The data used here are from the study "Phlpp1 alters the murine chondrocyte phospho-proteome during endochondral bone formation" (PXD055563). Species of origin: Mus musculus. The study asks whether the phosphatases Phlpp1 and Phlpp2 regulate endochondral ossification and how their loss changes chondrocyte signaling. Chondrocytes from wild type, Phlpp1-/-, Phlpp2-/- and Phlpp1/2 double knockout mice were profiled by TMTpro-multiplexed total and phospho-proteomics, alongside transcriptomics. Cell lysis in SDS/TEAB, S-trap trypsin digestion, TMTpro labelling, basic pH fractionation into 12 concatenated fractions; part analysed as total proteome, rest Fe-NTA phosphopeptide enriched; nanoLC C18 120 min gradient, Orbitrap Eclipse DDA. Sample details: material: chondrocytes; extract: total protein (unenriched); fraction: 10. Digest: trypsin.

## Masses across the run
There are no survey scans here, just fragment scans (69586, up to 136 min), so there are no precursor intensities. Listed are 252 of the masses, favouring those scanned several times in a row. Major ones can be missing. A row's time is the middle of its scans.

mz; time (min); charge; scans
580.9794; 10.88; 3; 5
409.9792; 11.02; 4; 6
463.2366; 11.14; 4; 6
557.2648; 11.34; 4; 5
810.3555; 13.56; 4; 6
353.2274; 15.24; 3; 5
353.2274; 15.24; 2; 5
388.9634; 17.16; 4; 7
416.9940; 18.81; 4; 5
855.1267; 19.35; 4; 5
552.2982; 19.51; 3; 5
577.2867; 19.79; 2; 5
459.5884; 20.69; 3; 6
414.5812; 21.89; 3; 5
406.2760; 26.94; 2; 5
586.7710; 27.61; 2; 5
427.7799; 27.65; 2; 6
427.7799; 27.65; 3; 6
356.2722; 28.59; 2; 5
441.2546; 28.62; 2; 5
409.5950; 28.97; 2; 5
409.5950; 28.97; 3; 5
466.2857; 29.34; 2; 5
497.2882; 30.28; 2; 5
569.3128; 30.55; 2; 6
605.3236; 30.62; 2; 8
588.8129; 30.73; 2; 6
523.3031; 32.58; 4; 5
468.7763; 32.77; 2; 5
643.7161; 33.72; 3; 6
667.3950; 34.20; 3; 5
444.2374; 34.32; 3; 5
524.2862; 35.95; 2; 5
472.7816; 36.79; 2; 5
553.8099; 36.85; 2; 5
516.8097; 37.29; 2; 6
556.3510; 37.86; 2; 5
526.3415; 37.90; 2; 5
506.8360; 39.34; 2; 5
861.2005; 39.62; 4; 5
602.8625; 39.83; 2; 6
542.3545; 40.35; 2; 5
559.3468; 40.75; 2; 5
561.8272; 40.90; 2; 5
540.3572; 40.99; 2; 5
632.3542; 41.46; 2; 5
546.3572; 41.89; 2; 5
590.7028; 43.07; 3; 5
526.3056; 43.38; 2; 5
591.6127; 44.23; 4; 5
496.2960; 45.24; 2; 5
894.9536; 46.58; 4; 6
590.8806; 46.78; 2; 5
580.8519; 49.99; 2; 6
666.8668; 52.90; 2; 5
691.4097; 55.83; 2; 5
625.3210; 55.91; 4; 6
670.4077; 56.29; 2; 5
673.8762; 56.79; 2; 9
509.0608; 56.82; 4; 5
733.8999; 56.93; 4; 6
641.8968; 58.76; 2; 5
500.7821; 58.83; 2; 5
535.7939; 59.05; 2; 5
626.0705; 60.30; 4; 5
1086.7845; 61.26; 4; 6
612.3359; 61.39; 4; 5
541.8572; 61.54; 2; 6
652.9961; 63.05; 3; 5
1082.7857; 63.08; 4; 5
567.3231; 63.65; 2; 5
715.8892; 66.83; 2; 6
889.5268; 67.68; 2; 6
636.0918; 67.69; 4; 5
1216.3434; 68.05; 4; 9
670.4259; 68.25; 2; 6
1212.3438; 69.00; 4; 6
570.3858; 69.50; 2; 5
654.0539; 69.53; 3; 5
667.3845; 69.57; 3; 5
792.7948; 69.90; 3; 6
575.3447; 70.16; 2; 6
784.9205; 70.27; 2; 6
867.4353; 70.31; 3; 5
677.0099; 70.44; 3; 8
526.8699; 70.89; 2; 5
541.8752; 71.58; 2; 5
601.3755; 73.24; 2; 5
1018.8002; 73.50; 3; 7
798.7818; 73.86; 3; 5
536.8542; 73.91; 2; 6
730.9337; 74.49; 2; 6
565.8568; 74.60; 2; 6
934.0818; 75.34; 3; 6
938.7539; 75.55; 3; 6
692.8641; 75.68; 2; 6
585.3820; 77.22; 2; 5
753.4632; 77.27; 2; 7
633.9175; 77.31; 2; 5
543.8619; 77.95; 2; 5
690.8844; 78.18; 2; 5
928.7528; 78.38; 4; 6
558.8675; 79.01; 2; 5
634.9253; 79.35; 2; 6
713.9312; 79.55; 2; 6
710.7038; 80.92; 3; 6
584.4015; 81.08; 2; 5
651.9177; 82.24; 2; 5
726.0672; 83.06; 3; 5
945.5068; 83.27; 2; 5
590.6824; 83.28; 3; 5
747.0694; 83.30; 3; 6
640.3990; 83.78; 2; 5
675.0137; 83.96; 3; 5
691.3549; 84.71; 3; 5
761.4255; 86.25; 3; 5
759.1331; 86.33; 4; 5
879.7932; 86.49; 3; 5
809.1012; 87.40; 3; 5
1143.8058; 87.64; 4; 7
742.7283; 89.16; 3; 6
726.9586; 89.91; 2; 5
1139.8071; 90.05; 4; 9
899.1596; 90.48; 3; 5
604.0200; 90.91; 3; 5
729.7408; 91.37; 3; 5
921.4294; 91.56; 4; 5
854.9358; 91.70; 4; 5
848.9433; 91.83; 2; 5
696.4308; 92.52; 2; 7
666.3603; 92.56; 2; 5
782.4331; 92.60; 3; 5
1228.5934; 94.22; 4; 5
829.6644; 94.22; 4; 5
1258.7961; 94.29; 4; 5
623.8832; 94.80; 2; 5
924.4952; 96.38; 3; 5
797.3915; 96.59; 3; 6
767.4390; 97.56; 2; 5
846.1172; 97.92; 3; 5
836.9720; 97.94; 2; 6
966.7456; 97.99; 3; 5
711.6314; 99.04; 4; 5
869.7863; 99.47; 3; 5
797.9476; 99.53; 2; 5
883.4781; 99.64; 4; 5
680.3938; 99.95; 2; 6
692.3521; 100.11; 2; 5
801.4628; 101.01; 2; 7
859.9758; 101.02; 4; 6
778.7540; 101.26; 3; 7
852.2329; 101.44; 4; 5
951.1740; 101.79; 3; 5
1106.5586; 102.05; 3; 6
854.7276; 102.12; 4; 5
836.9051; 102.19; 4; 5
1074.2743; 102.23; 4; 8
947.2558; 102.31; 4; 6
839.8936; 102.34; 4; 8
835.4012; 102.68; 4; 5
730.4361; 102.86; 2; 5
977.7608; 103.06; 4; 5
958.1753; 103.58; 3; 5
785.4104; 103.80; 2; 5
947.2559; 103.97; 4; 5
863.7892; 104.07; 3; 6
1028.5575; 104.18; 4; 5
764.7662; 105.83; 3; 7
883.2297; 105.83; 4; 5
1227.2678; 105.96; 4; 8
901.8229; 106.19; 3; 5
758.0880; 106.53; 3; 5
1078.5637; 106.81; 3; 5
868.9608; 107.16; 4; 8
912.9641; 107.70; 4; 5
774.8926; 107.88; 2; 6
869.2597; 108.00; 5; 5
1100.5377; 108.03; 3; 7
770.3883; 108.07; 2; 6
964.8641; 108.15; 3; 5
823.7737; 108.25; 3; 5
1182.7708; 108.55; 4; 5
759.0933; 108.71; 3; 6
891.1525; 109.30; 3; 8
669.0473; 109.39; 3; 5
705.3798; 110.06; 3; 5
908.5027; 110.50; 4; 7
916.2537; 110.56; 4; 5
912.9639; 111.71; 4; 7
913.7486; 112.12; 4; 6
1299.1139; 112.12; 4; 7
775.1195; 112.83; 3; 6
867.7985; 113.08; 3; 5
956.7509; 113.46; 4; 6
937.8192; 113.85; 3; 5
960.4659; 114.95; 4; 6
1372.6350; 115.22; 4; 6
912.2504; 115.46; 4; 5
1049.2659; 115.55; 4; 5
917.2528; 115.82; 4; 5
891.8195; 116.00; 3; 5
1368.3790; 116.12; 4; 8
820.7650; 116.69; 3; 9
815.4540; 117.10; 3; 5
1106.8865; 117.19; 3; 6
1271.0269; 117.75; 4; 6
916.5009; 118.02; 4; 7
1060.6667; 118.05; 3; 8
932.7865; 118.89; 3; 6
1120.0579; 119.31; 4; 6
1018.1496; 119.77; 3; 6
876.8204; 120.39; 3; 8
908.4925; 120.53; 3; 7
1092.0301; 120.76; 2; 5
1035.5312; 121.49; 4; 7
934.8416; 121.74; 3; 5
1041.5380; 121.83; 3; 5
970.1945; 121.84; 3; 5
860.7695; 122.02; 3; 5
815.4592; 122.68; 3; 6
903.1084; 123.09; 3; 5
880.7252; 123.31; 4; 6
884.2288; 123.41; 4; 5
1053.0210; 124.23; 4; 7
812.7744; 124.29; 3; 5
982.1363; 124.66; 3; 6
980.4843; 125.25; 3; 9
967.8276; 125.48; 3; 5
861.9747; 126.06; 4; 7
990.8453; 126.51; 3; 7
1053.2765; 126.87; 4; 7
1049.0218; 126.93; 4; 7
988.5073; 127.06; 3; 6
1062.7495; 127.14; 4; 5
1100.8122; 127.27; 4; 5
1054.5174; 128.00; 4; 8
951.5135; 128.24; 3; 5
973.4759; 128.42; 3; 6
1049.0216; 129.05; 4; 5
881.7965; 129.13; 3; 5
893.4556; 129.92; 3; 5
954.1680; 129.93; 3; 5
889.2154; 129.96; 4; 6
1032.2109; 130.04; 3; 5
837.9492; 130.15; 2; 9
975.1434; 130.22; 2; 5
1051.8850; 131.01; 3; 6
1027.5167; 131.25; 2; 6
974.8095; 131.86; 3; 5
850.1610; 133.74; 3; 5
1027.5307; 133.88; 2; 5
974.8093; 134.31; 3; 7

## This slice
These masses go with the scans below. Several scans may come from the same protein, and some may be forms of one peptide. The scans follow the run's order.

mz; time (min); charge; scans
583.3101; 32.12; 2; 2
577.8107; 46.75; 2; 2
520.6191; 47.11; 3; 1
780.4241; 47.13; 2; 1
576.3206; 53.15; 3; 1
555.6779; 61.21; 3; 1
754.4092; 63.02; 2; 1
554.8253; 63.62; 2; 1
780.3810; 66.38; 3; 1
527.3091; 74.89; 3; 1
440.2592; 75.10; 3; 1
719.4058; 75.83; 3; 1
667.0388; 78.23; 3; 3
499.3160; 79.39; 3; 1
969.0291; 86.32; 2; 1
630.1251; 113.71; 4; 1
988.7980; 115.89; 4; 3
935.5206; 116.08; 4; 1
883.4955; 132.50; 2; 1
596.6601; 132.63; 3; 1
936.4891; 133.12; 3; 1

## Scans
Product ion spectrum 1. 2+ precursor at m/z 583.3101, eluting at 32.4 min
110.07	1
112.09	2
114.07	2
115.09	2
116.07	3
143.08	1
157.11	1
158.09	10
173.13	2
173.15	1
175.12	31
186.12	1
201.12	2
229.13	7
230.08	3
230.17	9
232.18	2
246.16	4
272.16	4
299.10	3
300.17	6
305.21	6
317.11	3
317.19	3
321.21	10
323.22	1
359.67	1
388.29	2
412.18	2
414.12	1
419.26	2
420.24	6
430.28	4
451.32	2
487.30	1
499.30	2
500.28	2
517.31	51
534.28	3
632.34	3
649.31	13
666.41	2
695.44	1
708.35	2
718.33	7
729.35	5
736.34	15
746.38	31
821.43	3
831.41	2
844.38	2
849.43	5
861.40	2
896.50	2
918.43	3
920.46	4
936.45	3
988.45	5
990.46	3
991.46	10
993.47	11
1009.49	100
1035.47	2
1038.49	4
Matched peaks: imm R-NH3 at 112.09 | int(AA-CO) at 115.09 | int(AA) at 143.08 | y1-H2O+ at 157.11 | y1-NH3+ at 158.09 | int(SL-CO) at 173.13 | y1+ at 175.12 | int(SL) at 201.12 | y2-NH3+ at 229.13 | int(ND) at 230.08 | y2+ at 246.16 | int(SLA) at 272.16 | int(NDS-H2O) at 299.10 | y3-NH3+ at 300.17 | intact tag at 305.21 | int(NDS) at 317.11 | y3+ at 317.19 | b1+ at 420.24 | y4+ at 430.28 | y5-H2O+ at 499.30 | y5-NH3+ at 500.28 | y5+ at 517.31 | b2+ at 534.28 | y6+ at 632.34 | b3+ at 649.31 | a4+ at 708.35 | b4-H2O+ at 718.33 | y7-NH3+ at 729.35 | b4+ at 736.34 | y7+ at 746.38 | a5+ at 821.43 | b5-H2O+ at 831.41 | b5+ at 849.43 | b6+ at 920.46
Candidate sequences:
1. [TMTpro]-DNDSLAAR | 0.99
Source protein: Delta-1-pyrroline-5-carboxylate synthase (Aldh18a1, Q9Z110)

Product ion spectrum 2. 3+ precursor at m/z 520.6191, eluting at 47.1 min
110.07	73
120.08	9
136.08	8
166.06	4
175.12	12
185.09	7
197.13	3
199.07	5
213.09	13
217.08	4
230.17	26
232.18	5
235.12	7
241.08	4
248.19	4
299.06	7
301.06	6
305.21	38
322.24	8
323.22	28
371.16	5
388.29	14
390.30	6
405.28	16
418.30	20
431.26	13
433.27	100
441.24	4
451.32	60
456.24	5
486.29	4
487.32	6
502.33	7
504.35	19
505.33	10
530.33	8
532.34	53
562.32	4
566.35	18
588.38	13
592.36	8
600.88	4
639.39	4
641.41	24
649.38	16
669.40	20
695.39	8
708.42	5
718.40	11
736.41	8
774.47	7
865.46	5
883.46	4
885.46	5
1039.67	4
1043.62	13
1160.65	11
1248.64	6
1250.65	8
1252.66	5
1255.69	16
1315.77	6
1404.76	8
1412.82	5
Matched peaks: intact tag at 305.21 | a1+ at 390.30 | b1+ at 418.30 | y1+ at 451.32 | b2-H2O+ at 487.32 | b2+ at 505.33 | y2+ at 566.35 | b3+ at 592.36 | b4+ at 649.38 | y3+ at 695.39 | a5+ at 708.42 | b5-H2O+ at 718.40 | b5+ at 736.41 | b6+ at 865.46
Candidate sequences:
1. [TMTpro]-LSSGSEEDK[TMTpro] | 0.99
Source protein: Cysteine and histidine-rich domain-containing protein 1 (Chordc1, Q9D1P4)

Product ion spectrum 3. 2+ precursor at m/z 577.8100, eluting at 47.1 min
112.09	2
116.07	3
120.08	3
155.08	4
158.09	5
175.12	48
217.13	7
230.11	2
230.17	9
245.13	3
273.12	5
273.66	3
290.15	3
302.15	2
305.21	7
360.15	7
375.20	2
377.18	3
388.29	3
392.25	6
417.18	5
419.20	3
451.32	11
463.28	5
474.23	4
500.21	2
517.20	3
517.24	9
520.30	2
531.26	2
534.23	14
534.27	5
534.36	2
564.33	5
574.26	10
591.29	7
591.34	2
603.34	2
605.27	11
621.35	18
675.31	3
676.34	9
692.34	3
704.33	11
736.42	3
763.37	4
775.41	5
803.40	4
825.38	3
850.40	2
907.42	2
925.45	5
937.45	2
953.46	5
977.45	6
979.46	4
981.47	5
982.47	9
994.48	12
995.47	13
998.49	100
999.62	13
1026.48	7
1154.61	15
Matched peaks: imm R-NH3 at 112.09 | imm F at 120.08 | y1-NH3+ at 158.09 | y1+ at 175.12 | int(ATG) at 230.11 | y2-NH3+ at 273.12 | y2+ at 290.15 | int(GPF) at 302.15 | intact tag at 305.21 | int(PFD) at 360.15 | b1+ at 392.25 | int(GPFD) at 417.18 | y3-H2O+ at 419.20 | b2+ at 463.28 | y4-NH3+ at 517.24 | y4+ at 534.27 | b3+ at 564.33 | y5-NH3+ at 574.26 | y5+ at 591.29 | b4-H2O+ at 603.34 | b4+ at 621.35 | y6-NH3+ at 675.31 | y6+ at 692.34 | y7+ at 763.37 | prec+ at 1154.61
Candidate sequences:
1. [TMTpro]-SATGPFDR | 0.99
Source protein: Tropomodulin-3 (Tmod3, Q9JHJ0)

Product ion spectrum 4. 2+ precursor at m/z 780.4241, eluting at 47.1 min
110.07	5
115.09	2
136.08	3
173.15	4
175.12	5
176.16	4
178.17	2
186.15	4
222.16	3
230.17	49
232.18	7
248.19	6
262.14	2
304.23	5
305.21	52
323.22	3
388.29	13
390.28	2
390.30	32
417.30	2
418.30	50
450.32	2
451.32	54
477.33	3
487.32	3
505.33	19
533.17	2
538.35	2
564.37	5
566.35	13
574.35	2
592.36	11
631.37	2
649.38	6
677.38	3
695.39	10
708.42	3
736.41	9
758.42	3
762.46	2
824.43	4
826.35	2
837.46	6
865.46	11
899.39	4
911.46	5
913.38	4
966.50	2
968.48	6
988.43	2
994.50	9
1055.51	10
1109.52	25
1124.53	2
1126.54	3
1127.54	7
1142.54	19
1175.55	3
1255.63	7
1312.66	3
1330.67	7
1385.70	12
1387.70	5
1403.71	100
Same neutral mass as scan 2, in a different charge state and at about the same time. The peaks in common include scan 2's b2+, b3+, b4+, b5+, b6+, y1+, y2+ and y3+.
Matched peaks: intact tag at 305.21 | a1+ at 390.30 | b1+ at 418.30 | y1+ at 451.32 | a2+ at 477.33 | b2-H2O+ at 487.32 | b2+ at 505.33 | a3+ at 564.37 | y2+ at 566.35 | b3-H2O+ at 574.35 | b3+ at 592.36 | b4-H2O+ at 631.37 | b4+ at 649.38 | y3-H2O+ at 677.38 | y3+ at 695.39 | a5+ at 708.42 | b5+ at 736.41 | y4+ at 824.43 | a6+ at 837.46 | b6+ at 865.46 | y5+ at 911.46 | a7+ at 966.50 | y6+ at 968.48 | b7+ at 994.50 | y7+ at 1055.51 | b8+ at 1109.52 | y8-H2O+ at 1124.53 | y8+ at 1142.54
Candidate sequences:
1. [TMTpro]-LSSGSEEDK[TMTpro] | 0.99
Source protein: Cysteine and histidine-rich domain-containing protein 1 (Chordc1, Q9D1P4)

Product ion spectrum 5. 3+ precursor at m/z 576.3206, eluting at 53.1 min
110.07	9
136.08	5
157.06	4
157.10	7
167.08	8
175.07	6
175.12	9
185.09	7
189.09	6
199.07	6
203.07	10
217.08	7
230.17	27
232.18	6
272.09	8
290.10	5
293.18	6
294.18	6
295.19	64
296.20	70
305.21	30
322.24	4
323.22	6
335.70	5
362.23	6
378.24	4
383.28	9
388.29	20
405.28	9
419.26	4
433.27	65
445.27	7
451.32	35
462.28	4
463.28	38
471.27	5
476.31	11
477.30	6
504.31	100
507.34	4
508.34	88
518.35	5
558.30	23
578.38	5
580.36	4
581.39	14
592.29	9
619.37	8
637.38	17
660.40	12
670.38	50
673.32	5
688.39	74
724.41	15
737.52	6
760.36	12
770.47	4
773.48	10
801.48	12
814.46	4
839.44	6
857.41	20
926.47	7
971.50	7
Matched peaks: int(PS-CO) at 157.10 | int(PS-H2O) at 167.08 | int(SD-CO) at 175.07 | int(PS) at 185.09 | int(SE-CO) at 189.09 | int(SE-H2O) at 199.07 | int(SD) at 203.07 | int(SE) at 217.08 | int(SDS-H2O) at 272.09 | int(SDS) at 290.10 | intact tag at 305.21 | a1+ at 405.28 | b1+ at 433.27 | y1+ at 451.32 | a2+ at 476.31 | b2+ at 504.31 | y2+ at 508.34 | y3-H2O+ at 619.37 | y3+ at 637.38 | a4+ at 660.40 | b4-H2O+ at 670.38 | b4+ at 688.39 | y4+ at 724.41 | a5+ at 773.48 | b5+ at 801.48 | y5+ at 839.44 | y6+ at 926.47
Candidate sequences:
1. [TMTpro]-QAPSISDSEGK[TMTpro] | 0.99
Source protein: Ribosomal RNA-processing protein 8 (Rrp8, Q9DB85)

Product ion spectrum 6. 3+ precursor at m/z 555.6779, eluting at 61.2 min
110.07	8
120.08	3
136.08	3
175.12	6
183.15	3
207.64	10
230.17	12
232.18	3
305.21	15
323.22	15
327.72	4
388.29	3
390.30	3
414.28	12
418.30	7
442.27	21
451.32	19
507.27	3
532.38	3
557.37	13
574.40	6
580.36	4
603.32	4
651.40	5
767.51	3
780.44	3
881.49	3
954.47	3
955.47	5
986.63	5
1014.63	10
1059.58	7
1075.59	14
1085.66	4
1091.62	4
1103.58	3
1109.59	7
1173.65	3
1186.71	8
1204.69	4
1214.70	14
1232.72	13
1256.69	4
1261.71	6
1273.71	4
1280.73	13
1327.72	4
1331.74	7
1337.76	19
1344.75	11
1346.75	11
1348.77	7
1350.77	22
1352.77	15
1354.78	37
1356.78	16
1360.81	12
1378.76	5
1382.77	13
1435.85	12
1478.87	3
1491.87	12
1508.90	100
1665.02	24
Matched peaks: intact tag at 305.21 | b3-NH3++ at 327.72 | a1+ at 390.30 | b1+ at 418.30 | y1+ at 451.32 | b2-NH3+ at 557.37 | b2+ at 574.40 | y2+ at 580.36 | y3+ at 651.40 | b4-NH3+ at 767.51 | y4+ at 780.44 | y5+ at 881.49 | a6+ at 986.63 | b6+ at 1014.63 | b7+ at 1085.66 | y7+ at 1091.62 | a8+ at 1186.71 | b8+ at 1214.70 | prec+ at 1665.02
Candidate sequences:
1. [TMTpro]-IRPLTEAEK[TMTpro] | 0.99
Source protein: Nucleolar complex protein 3 homolog (Noc3l, Q8VI84)

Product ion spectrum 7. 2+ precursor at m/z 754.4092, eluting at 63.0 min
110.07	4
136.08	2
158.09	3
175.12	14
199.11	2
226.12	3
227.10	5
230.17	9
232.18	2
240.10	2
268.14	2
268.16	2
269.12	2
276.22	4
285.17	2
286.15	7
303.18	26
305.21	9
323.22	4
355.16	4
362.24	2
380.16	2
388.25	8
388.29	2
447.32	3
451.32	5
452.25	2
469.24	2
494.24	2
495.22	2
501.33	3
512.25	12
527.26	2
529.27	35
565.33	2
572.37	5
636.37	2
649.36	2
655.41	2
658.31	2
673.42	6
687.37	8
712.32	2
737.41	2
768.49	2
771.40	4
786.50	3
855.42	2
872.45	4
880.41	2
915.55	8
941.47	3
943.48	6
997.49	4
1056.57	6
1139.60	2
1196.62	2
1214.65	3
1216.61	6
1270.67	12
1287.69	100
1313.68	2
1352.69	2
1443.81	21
Matched peaks: y1-NH3+ at 158.09 | y1+ at 175.12 | y2-H2O+ at 285.17 | y2-NH3+ at 286.15 | y2+ at 303.18 | intact tag at 305.21 | int(PEQ) at 355.16 | b1+ at 452.25 | b2-CH4SO+ at 501.33 | y4-NH3+ at 512.25 | y4+ at 529.27 | b2+ at 565.33 | b3-CH4SO+ at 572.37 | b3+ at 636.37 | y5+ at 658.31 | b4-CH4SO+ at 673.42 | b4+ at 737.41 | y6+ at 771.40 | b5-CH4SO+ at 786.50 | y7-NH3+ at 855.42 | y7+ at 872.45 | b6-CH4SO+ at 915.55 | y8+ at 943.48 | y9+ at 1056.57
Candidate sequences:
1. [TMTpro]-M[Oxidation]LATLEPEQR | 0.99
Source protein: Delta-1-pyrroline-5-carboxylate synthase (Aldh18a1, Q9Z110)

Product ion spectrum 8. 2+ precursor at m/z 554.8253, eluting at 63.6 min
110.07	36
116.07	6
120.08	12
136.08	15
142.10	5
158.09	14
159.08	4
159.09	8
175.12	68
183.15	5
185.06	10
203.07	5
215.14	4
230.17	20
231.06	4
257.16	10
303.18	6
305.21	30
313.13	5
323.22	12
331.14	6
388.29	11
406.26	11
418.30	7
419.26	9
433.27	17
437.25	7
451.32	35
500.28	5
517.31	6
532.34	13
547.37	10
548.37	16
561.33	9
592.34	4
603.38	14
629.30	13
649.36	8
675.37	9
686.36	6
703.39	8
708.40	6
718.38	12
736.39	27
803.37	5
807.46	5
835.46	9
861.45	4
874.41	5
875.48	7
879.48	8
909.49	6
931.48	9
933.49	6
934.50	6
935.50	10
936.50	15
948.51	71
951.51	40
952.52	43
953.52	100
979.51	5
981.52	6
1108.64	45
Matched peaks: y1-NH3+ at 158.09 | imm W at 159.09 | y1+ at 175.12 | y2-NH3+ at 257.16 | intact tag at 305.21 | int(WGS-H2O) at 313.13 | int(WGS) at 331.14 | b1+ at 406.26 | y5-NH3+ at 500.28 | y5+ at 517.31 | b2+ at 592.34 | b3+ at 649.36 | y6-NH3+ at 686.36 | y6+ at 703.39 | a4+ at 708.40 | b4-H2O+ at 718.38 | b4+ at 736.39 | a5+ at 807.46 | b5+ at 835.46 | prec+ at 1108.64
Candidate sequences:
1. [TMTpro]-TWGSVVR | 0.99
Source protein: Zinc finger C3HC-type protein 1 (Zc3hc1, Q80YV2)

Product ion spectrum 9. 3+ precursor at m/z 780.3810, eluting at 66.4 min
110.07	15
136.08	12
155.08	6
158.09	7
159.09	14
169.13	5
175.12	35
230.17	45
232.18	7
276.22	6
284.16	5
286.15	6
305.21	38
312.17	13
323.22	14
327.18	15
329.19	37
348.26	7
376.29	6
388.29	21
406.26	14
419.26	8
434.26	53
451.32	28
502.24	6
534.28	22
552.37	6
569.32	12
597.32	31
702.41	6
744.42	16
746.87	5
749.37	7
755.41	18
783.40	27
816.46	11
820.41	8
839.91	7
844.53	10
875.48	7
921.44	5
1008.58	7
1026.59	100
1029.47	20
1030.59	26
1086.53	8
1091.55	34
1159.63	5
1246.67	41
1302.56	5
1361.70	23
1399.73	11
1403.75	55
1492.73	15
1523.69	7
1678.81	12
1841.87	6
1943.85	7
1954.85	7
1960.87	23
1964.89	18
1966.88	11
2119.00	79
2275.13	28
Matched peaks: imm Y at 136.08 | y1-NH3+ at 158.09 | imm W at 159.09 | y1+ at 175.12 | intact tag at 305.21 | y3-NH3+ at 312.17 | y3+ at 329.19 | a1+ at 406.26 | b1+ at 434.26 | a2+ at 569.32 | b2+ at 597.32 | a3+ at 755.41 | b3+ at 783.40 | y5-CH4SO+ at 844.53 | b5+ at 1029.47 | y7-CH4SO+ at 1030.59 | y8-CH4SO+ at 1159.63 | y9-CH4SO+ at 1246.67 | b8+ at 1302.56 | y10-CH4SO+ at 1361.70 | y11-CH4SO+ at 1492.73 | y12-CH4SO+ at 1678.81 | y13-CH4SO+ at 1841.87
Candidate sequences:
1. [TMTpro]-EYWMDSEGEM[Oxidation]K[TMTpro]PGR | 0.98
Source protein: Activated RNA polymerase II transcriptional coactivator p15 (Sub1, P11031)

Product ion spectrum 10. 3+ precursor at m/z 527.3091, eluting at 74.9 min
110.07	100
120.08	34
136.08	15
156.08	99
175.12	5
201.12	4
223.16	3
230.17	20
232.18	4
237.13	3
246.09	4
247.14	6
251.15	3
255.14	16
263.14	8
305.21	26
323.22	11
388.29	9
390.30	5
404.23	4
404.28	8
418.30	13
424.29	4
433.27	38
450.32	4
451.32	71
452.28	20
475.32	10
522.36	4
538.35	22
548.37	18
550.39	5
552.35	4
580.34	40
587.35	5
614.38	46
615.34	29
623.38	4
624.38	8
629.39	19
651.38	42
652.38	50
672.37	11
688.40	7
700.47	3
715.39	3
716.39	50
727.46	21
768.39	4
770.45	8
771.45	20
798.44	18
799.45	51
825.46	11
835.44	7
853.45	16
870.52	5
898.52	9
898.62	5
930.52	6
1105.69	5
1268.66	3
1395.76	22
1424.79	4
Matched peaks: imm H at 110.07 | imm F at 120.08 | imm Y at 136.08 | intact tag at 305.21 | a1+ at 424.29 | y1+ at 451.32 | b1+ at 452.28 | a2+ at 587.35 | y2+ at 614.38 | b2+ at 615.34 | a3+ at 688.40 | b3+ at 716.39 | y3+ at 727.46 | a4+ at 825.46 | b4-H2O+ at 835.44 | b4+ at 853.45
Candidate sequences:
1. [TMTpro]-FYTHLYK[TMTpro] | 0.99
Source protein: Nucleolar complex protein 3 homolog (Noc3l, Q8VI84)

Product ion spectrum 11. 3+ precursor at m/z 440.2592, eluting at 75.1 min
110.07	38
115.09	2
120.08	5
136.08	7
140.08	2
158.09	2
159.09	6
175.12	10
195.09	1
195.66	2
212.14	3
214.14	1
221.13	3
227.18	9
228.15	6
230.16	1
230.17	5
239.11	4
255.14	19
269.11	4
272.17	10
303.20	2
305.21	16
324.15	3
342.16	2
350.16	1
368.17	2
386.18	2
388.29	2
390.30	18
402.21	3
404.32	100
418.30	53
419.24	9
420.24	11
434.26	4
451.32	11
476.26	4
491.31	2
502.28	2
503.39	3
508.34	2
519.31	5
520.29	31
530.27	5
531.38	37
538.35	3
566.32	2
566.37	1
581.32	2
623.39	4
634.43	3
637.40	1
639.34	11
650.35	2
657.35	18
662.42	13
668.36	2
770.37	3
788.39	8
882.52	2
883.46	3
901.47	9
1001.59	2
Matched peaks: imm H at 110.07 | imm F at 120.08 | y1-NH3+ at 158.09 | y1+ at 175.12 | int(HT) at 239.11 | y2-NH3+ at 255.14 | int(MH) at 269.11 | y2+ at 272.17 | intact tag at 305.21 | y6-NH3++ at 386.18 | a1+ at 390.30 | y3-NH3+ at 402.21 | b1+ at 418.30 | y3+ at 419.24 | prec-H2O+++ at 434.26 | y4-H2O+ at 502.28 | a2+ at 503.39 | y4+ at 520.29 | b2+ at 531.38 | a3+ at 634.43 | y5-H2O+ at 639.34 | y5+ at 657.35 | b3+ at 662.42 | y6-H2O+ at 770.37 | y6+ at 788.39 | b5-H2O+ at 882.52 | y7-H2O+ at 883.46 | y7+ at 901.47
Candidate sequences:
1. [TMTpro]-ILMHTFPR | 0.99
Source protein: Nucleolar complex protein 3 homolog (Noc3l, Q8VI84)

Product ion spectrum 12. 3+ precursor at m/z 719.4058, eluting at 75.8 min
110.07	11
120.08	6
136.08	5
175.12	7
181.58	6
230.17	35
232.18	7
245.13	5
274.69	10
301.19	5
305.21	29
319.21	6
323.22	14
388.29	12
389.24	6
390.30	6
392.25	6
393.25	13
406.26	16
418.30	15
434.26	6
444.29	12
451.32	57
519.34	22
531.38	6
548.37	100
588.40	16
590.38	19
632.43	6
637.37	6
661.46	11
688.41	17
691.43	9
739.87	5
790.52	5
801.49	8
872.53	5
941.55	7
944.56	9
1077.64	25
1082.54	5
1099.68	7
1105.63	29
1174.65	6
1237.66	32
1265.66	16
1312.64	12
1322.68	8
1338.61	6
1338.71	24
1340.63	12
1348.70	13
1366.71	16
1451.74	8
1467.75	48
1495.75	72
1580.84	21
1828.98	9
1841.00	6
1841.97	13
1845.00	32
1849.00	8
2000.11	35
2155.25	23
Matched peaks: imm F at 120.08 | y2++ at 274.69 | intact tag at 305.21 | y1+ at 451.32 | y2+ at 548.37 | y3+ at 661.46 | b3-NH3+ at 688.41 | b4-NH3+ at 801.49 | b5-NH3+ at 872.53 | a7+ at 1077.64 | b7+ at 1105.63 | a8+ at 1237.66 | b8+ at 1265.66 | a9+ at 1338.71 | b9-H2O+ at 1348.70 | b9+ at 1366.71 | a10+ at 1467.75 | b10+ at 1495.75 | y11-H2O+ at 1580.84
Candidate sequences:
1. [TMTpro]-RPFLASEC[Carbamidomethyl]TELPK[TMTpro] | 0.99
Source protein: Pre-mRNA-splicing factor ISY1 homolog (Isy1, Q69ZQ2)

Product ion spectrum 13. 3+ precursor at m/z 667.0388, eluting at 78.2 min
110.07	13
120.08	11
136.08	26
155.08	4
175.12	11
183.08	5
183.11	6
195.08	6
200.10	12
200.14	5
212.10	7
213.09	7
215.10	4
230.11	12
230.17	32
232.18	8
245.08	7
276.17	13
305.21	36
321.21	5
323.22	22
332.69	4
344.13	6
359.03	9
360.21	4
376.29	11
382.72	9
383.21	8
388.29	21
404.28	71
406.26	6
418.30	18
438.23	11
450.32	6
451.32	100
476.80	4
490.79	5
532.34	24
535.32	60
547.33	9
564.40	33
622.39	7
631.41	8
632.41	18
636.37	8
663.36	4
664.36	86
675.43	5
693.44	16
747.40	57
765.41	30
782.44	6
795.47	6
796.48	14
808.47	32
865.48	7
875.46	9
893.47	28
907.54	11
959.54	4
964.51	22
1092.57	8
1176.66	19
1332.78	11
Matched peaks: int(QA) at 200.10 | int(TQ-H2O) at 212.10 | int(VD) at 215.10 | int(TQ) at 230.11 | int(DE) at 245.08 | intact tag at 305.21 | a1+ at 376.29 | b1+ at 404.28 | y1+ at 451.32 | b2+ at 535.32 | y2+ at 564.40 | a3+ at 636.37 | b3+ at 664.36 | y3-H2O+ at 675.43 | y3+ at 693.44 | b4-H2O+ at 747.40 | b4+ at 765.41 | y4+ at 808.47 | a5+ at 865.48 | b5-H2O+ at 875.46 | b5+ at 893.47 | y5+ at 907.54 | b6+ at 964.51 | b7+ at 1092.57
Candidate sequences:
1. [TMTpro]-VMETQAQVDELK[TMTpro] | 0.99
Source protein: Vesicle-associated membrane protein 7 (Vamp7, P70280)

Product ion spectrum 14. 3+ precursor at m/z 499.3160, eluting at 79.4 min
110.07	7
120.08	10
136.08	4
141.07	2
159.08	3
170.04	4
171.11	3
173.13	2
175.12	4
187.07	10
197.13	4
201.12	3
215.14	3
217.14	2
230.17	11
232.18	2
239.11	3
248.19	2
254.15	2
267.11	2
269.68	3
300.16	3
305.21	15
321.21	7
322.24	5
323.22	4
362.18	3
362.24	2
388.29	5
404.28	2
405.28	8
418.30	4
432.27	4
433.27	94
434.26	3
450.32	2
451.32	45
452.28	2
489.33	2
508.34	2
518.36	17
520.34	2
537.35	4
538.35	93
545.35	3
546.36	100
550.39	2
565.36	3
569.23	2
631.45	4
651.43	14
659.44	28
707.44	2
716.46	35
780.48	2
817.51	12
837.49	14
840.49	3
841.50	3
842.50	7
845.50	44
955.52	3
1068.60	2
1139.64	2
Matched peaks: int(GE-CO) at 159.08 | int(IG) at 171.11 | int(IS-CO) at 173.13 | int(GE) at 187.07 | int(IS) at 201.12 | y2++ at 269.68 | int(IGE) at 300.16 | intact tag at 305.21 | a1+ at 405.28 | b1+ at 433.27 | y1+ at 451.32 | a2+ at 518.36 | y2-H2O+ at 520.34 | y2+ at 538.35 | b2+ at 546.36 | a3+ at 631.45 | y3+ at 651.43 | b3+ at 659.44 | b4+ at 716.46 | y4+ at 780.48 | a5+ at 817.51 | y5+ at 837.49 | b5+ at 845.50
Candidate sequences:
1. [TMTpro]-QIIGEISK[TMTpro] | 0.99
Source protein: Pre-mRNA-splicing factor ISY1 homolog (Isy1, Q69ZQ2)

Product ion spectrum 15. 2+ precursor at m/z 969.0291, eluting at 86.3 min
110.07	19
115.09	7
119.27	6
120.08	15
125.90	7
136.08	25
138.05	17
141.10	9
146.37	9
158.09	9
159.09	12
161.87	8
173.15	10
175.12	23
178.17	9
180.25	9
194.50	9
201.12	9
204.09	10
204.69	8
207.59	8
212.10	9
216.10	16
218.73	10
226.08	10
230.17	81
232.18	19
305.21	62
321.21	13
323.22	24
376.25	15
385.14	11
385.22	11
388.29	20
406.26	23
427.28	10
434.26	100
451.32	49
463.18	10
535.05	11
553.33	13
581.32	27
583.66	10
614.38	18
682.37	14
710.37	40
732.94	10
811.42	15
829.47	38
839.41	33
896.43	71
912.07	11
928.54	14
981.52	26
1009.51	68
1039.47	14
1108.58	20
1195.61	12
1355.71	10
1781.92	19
Matched peaks: imm F at 120.08 | imm Y at 136.08 | int(SQ) at 216.10 | intact tag at 305.21 | a1+ at 406.26 | b1+ at 434.26 | y1+ at 451.32 | int(FEEG) at 463.18 | a2+ at 553.33 | b2+ at 581.32 | y2+ at 614.38 | a3+ at 682.37 | b3+ at 710.37 | a4+ at 811.42 | y4+ at 829.47 | b4+ at 839.41 | b5+ at 896.43 | y5+ at 928.54 | a6+ at 981.52 | b6+ at 1009.51 | b7+ at 1108.58 | b8+ at 1195.61
Candidate sequences:
1. [TMTpro]-EFEEGLVSQYK[TMTpro] | 0.99
Source protein: Nucleolar complex protein 3 homolog (Noc3l, Q8VI84)

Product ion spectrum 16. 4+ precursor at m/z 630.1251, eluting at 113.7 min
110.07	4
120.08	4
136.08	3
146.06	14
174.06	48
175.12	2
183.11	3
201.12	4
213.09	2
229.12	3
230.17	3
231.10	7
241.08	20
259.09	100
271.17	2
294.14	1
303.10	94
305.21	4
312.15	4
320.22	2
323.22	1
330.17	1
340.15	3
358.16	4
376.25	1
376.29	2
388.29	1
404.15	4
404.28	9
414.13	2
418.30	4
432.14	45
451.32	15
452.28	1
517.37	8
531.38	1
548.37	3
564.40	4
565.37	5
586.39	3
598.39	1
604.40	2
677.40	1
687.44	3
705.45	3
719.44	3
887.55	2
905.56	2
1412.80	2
Matched peaks: imm H at 110.07 | intact tag at 305.21 | a1+ at 376.29 | b1+ at 404.28 | y1+ at 451.32 | b2+ at 517.37 | y2+ at 564.40 | b3-H2O+ at 586.39 | b3+ at 604.40 | b4-H2O+ at 687.44 | b4+ at 705.45 | b6-H2O+ at 887.55 | b6+ at 905.56 | b11+ at 1412.80
Candidate sequences:
1. [TMTpro]-VISTLSVGVDHLALDEIK[TMTpro] | 0.90
Source protein: Glyoxylate reductase/hydroxypyruvate reductase (Grhpr, Q91Z53)

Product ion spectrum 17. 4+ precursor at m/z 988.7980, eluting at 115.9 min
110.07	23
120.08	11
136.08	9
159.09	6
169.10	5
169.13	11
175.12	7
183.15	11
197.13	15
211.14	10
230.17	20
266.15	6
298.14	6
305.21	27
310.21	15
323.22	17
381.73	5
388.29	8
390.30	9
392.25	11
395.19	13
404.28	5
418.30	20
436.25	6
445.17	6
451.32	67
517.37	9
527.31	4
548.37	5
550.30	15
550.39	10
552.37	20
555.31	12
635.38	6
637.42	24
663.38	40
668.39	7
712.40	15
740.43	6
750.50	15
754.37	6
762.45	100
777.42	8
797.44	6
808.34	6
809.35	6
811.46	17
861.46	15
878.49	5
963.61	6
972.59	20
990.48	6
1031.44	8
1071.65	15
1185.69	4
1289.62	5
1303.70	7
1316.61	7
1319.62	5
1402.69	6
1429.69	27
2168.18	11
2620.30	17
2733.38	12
Matched peaks: int(PA) at 169.10 | int(VP-CO) at 169.13 | int(PI-CO) at 183.15 | int(VP) at 197.13 | int(PI) at 211.14 | int(PPA) at 266.15 | int(PAE) at 298.14 | intact tag at 305.21 | y3-H2O++ at 310.21 | int(PPAE) at 395.19 | b1+ at 436.25 | int(NTND) at 445.17 | y1+ at 451.32 | b2+ at 550.30 | y2+ at 550.39 | a3+ at 635.38 | y3+ at 637.42 | b3+ at 663.38 | y4+ at 750.50 | b4+ at 762.45 | y6+ at 963.61 | b6+ at 972.59 | b7+ at 1071.65 | b8+ at 1185.69 | y18+ at 2168.18
Candidate sequences:
1. [TMTpro]-MNIVPIVNTNDAVVPPAEPNSDLQGVNVISVK[TMTpro] | 0.90
Source protein: Delta-1-pyrroline-5-carboxylate synthase (Aldh18a1, Q9Z110)

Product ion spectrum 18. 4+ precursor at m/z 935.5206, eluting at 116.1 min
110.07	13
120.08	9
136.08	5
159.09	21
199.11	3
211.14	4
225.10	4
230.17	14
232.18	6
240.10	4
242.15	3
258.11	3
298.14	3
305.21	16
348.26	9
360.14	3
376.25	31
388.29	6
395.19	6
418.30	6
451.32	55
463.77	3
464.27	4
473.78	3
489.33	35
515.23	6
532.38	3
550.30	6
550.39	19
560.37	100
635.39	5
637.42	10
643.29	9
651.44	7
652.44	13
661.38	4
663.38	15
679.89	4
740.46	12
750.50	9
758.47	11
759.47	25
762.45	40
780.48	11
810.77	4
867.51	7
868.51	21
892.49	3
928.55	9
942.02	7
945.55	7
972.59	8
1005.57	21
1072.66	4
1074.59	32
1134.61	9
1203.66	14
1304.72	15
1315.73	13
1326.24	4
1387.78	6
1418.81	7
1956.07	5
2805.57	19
Matched peaks: int(PAE) at 298.14 | intact tag at 305.21 | int(PPAE) at 395.19 | y1+ at 451.32 | y2-H2O+ at 532.38 | b2+ at 550.30 | y2+ at 550.39 | a3+ at 635.39 | y3+ at 637.42 | b3+ at 663.38 | y4+ at 750.50 | b4+ at 762.45 | b6+ at 972.59
Candidate sequences:
1. [TMTpro]-MNIVPIVNTNDAVVPPAEPNSDLQGVISVK[TMTpro] | 0.90
Source protein: a variant or close relative of Delta-1-pyrroline-5-carboxylate synthase (Aldh18a1, Q9Z110)
Another precursor seems to contribute: [TMTpro]-ALAPTWEQLALGLEHSETVK[TMTpro] [z=3] - b2+ at 489.33 | b3+ at 560.37 | y3+ at 651.44 | b5+ at 758.47 | y4+ at 780.48 | y5+ at 867.51

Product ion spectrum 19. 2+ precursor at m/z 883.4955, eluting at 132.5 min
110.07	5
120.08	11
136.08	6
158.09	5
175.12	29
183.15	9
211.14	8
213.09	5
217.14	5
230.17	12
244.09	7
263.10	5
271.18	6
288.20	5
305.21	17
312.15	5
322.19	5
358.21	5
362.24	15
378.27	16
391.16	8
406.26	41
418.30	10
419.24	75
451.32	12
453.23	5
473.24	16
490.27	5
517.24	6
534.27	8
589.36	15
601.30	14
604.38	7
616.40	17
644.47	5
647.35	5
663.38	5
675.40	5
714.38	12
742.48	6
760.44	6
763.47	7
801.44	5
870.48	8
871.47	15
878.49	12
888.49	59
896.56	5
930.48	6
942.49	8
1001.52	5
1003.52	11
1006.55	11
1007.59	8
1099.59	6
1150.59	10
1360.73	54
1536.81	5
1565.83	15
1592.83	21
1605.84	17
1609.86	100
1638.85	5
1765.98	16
Matched peaks: imm F at 120.08 | y1-NH3+ at 158.09 | y1+ at 175.12 | int(PL-CO) at 183.15 | int(PL) at 211.14 | int(DQ) at 244.09 | int(FD) at 263.10 | y2-NH3+ at 271.18 | y2+ at 288.20 | intact tag at 305.21 | int(PLF) at 358.21 | a1+ at 378.27 | int(FDQ) at 391.16 | b1+ at 406.26 | y3+ at 419.24 | int(PLFD) at 473.24 | y4-NH3+ at 517.24 | y4+ at 534.27 | int(PLFDQ) at 601.30 | b3+ at 616.40 | y5+ at 647.35 | int(PLFDQI) at 714.38 | y6+ at 760.44 | b4+ at 763.47 | y7-H2O+ at 870.48 | y7-NH3+ at 871.47 | b5+ at 878.49 | y7+ at 888.49 | y8+ at 1003.52 | b6+ at 1006.55 | y9+ at 1150.59 | y11+ at 1360.73 | prec+ at 1765.98
Candidate sequences:
1. [TMTpro]-TPLFDQIIDMLR | 0.99
Source protein: Delta-1-pyrroline-5-carboxylate synthase (Aldh18a1, Q9Z110)

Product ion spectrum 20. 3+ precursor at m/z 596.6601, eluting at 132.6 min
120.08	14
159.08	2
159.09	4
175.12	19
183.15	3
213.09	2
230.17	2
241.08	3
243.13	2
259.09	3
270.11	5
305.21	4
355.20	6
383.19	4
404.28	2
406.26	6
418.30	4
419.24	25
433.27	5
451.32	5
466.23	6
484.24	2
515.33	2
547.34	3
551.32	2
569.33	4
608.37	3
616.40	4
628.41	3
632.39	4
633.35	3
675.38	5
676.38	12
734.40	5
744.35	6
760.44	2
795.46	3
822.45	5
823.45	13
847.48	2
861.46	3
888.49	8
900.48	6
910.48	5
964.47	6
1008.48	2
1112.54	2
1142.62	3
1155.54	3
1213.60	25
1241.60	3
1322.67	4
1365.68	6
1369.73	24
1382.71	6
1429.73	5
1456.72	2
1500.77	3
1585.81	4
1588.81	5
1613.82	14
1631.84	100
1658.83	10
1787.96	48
Against scan 19, the neutral mass is about 21.98 Da heavier. Recurring here: that scan's b1+, b3+, y1+, y3+, y6+ and y7+. Shifted by that mass: that scan's b5+ to 900.48, y11+ to 1382.71.
Matched peaks: imm F at 120.08 | y1+ at 175.12 | intact tag at 305.21 | b1+ at 406.26 | y3+ at 419.24 | b3+ at 616.40 | y6+ at 760.44 | y7+ at 888.49 | b5+ at 900.48 | y8-NH3+ at 1008.48 | y9-NH3+ at 1155.54 | y11-NH3+ at 1365.68 | b9+ at 1369.73 | y11+ at 1382.71 | b10+ at 1500.77 | prec+ at 1787.96
Candidate sequences:
1. [TMTpro]-TPLFDQIIDMLR with a sodium ion in place of a proton (+21.982 Da); the site is not settled | 0.90
Source protein: Delta-1-pyrroline-5-carboxylate synthase (Aldh18a1, Q9Z110)

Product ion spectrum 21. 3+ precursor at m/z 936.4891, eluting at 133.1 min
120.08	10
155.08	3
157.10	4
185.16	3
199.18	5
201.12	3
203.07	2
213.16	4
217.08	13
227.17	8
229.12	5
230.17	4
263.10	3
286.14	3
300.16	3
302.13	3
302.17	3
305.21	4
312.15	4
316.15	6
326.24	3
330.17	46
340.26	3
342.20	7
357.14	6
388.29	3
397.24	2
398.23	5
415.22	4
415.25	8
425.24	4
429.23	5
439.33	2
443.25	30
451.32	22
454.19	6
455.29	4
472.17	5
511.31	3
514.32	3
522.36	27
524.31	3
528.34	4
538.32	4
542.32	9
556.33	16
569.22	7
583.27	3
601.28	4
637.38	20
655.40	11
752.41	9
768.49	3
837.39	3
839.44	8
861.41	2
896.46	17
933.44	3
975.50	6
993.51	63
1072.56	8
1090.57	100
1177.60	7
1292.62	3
Matched peaks: imm F at 120.08 | int(PG) at 155.08 | int(IV-CO) at 185.16 | int(LL-CO) at 199.18 | int(LS) at 201.12 | int(SD) at 203.07 | int(IV) at 213.16 | b2+ at 217.08 | int(LL) at 227.17 | int(DL) at 229.12 | int(FD) at 263.10 | int(VEG) at 286.14 | int(EGL) at 300.16 | int(SDV) at 302.13 | a3+ at 302.17 | intact tag at 305.21 | b3-H2O+ at 312.15 | int(LSD) at 316.15 | int(LIV) at 326.24 | b3+ at 330.17 | int(LLI) at 340.26 | int(DLL) at 342.20 | int(PGSD) at 357.14 | int(VLSD) at 415.22 | a4+ at 415.25 | b4-H2O+ at 425.24 | int(LLIV) at 439.33 | b4+ at 443.25 | y1+ at 451.32 | int(PPGSD) at 454.19 | int(DLLI) at 455.29 | int(PGSDD) at 472.17 | y2+ at 522.36 | a5+ at 528.34 | b5-H2O+ at 538.32 | b5+ at 556.33 | int(PPGSDD) at 569.22 | y3+ at 637.38 | b6+ at 655.40 | y4+ at 752.41 | b7+ at 768.49 | y5+ at 839.44 | y14-NH3++ at 861.41 | y6+ at 896.46 | y7-H2O+ at 975.50 | y7+ at 993.51 | y8-H2O+ at 1072.56 | y8+ at 1090.57 | y9+ at 1177.60 | y10+ at 1292.62
Candidate sequences:
1. TDLLIVLSDVEGLFDSPPGSDDAK[TMTpro] | 0.99
Source protein: Delta-1-pyrroline-5-carboxylate synthase (Aldh18a1, Q9Z110)

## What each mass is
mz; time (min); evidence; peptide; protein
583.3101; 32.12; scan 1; [TMTpro]-DNDSLAAR; Aldh18a1
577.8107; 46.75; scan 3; [TMTpro]-SATGPFDR; Tmod3
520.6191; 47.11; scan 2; [TMTpro]-LSSGSEEDK[TMTpro]; Chordc1
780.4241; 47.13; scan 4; [TMTpro]-LSSGSEEDK[TMTpro]; Chordc1
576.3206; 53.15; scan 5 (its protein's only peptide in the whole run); [TMTpro]-QAPSISDSEGK[TMTpro]; Rrp8 (rests on one peptide)
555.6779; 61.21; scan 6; [TMTpro]-IRPLTEAEK[TMTpro]; Noc3l
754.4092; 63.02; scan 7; [TMTpro]-M[Oxidation]LATLEPEQR; Aldh18a1
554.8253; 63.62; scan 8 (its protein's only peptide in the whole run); [TMTpro]-TWGSVVR; Zc3hc1 (rests on one peptide)
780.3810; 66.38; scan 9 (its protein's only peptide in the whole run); [TMTpro]-EYWMDSEGEM[Oxidation]K[TMTpro]PGR; Sub1 (rests on one peptide)
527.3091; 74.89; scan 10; [TMTpro]-FYTHLYK[TMTpro]; Noc3l
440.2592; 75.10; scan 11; [TMTpro]-ILMHTFPR; Noc3l
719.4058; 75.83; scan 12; [TMTpro]-RPFLASEC[Carbamidomethyl]TELPK[TMTpro]; Isy1
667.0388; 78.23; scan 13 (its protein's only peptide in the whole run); [TMTpro]-VMETQAQVDELK[TMTpro]; Vamp7 (rests on one peptide)
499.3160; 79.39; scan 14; [TMTpro]-QIIGEISK[TMTpro]; Isy1
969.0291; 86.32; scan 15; [TMTpro]-EFEEGLVSQYK[TMTpro]; Noc3l
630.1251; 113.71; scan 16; [TMTpro]-VISTLSVGVDHLALDEIK[TMTpro]; Grhpr
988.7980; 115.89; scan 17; [TMTpro]-MNIVPIVNTNDAVVPPAEPNSDLQGVNVISVK[TMTpro]; Aldh18a1
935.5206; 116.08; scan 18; [TMTpro]-MNIVPIVNTNDAVVPPAEPNSDLQGVISVK[TMTpro]; a variant or close relative of Aldh18a1
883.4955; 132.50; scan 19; [TMTpro]-TPLFDQIIDMLR; Aldh18a1
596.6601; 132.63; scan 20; [TMTpro]-TPLFDQIIDMLR with a sodium ion in place of a proton (+21.982 Da); the site is not settled; Aldh18a1
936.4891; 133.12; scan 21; TDLLIVLSDVEGLFDSPPGSDDAK[TMTpro]; Aldh18a1

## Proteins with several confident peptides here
- Scans 1, 7, 17, 18, 19, 20 and 21: 6 peptides of Delta-1-pyrroline-5-carboxylate synthase (Aldh18a1, Q9Z110) or of its close relatives.
- Scans 6, 10, 11 and 15: 4 peptides of Nucleolar complex protein 3 homolog (Noc3l, Q8VI84). These scans cover residues 274-282, 295-305, 579-585 and 650-657 of its 807 residues.
- Scans 12 and 14: 2 peptides of Pre-mRNA-splicing factor ISY1 homolog (Isy1, Q69ZQ2). These scans cover residues 29-41 and 48-55 of its 285 residues.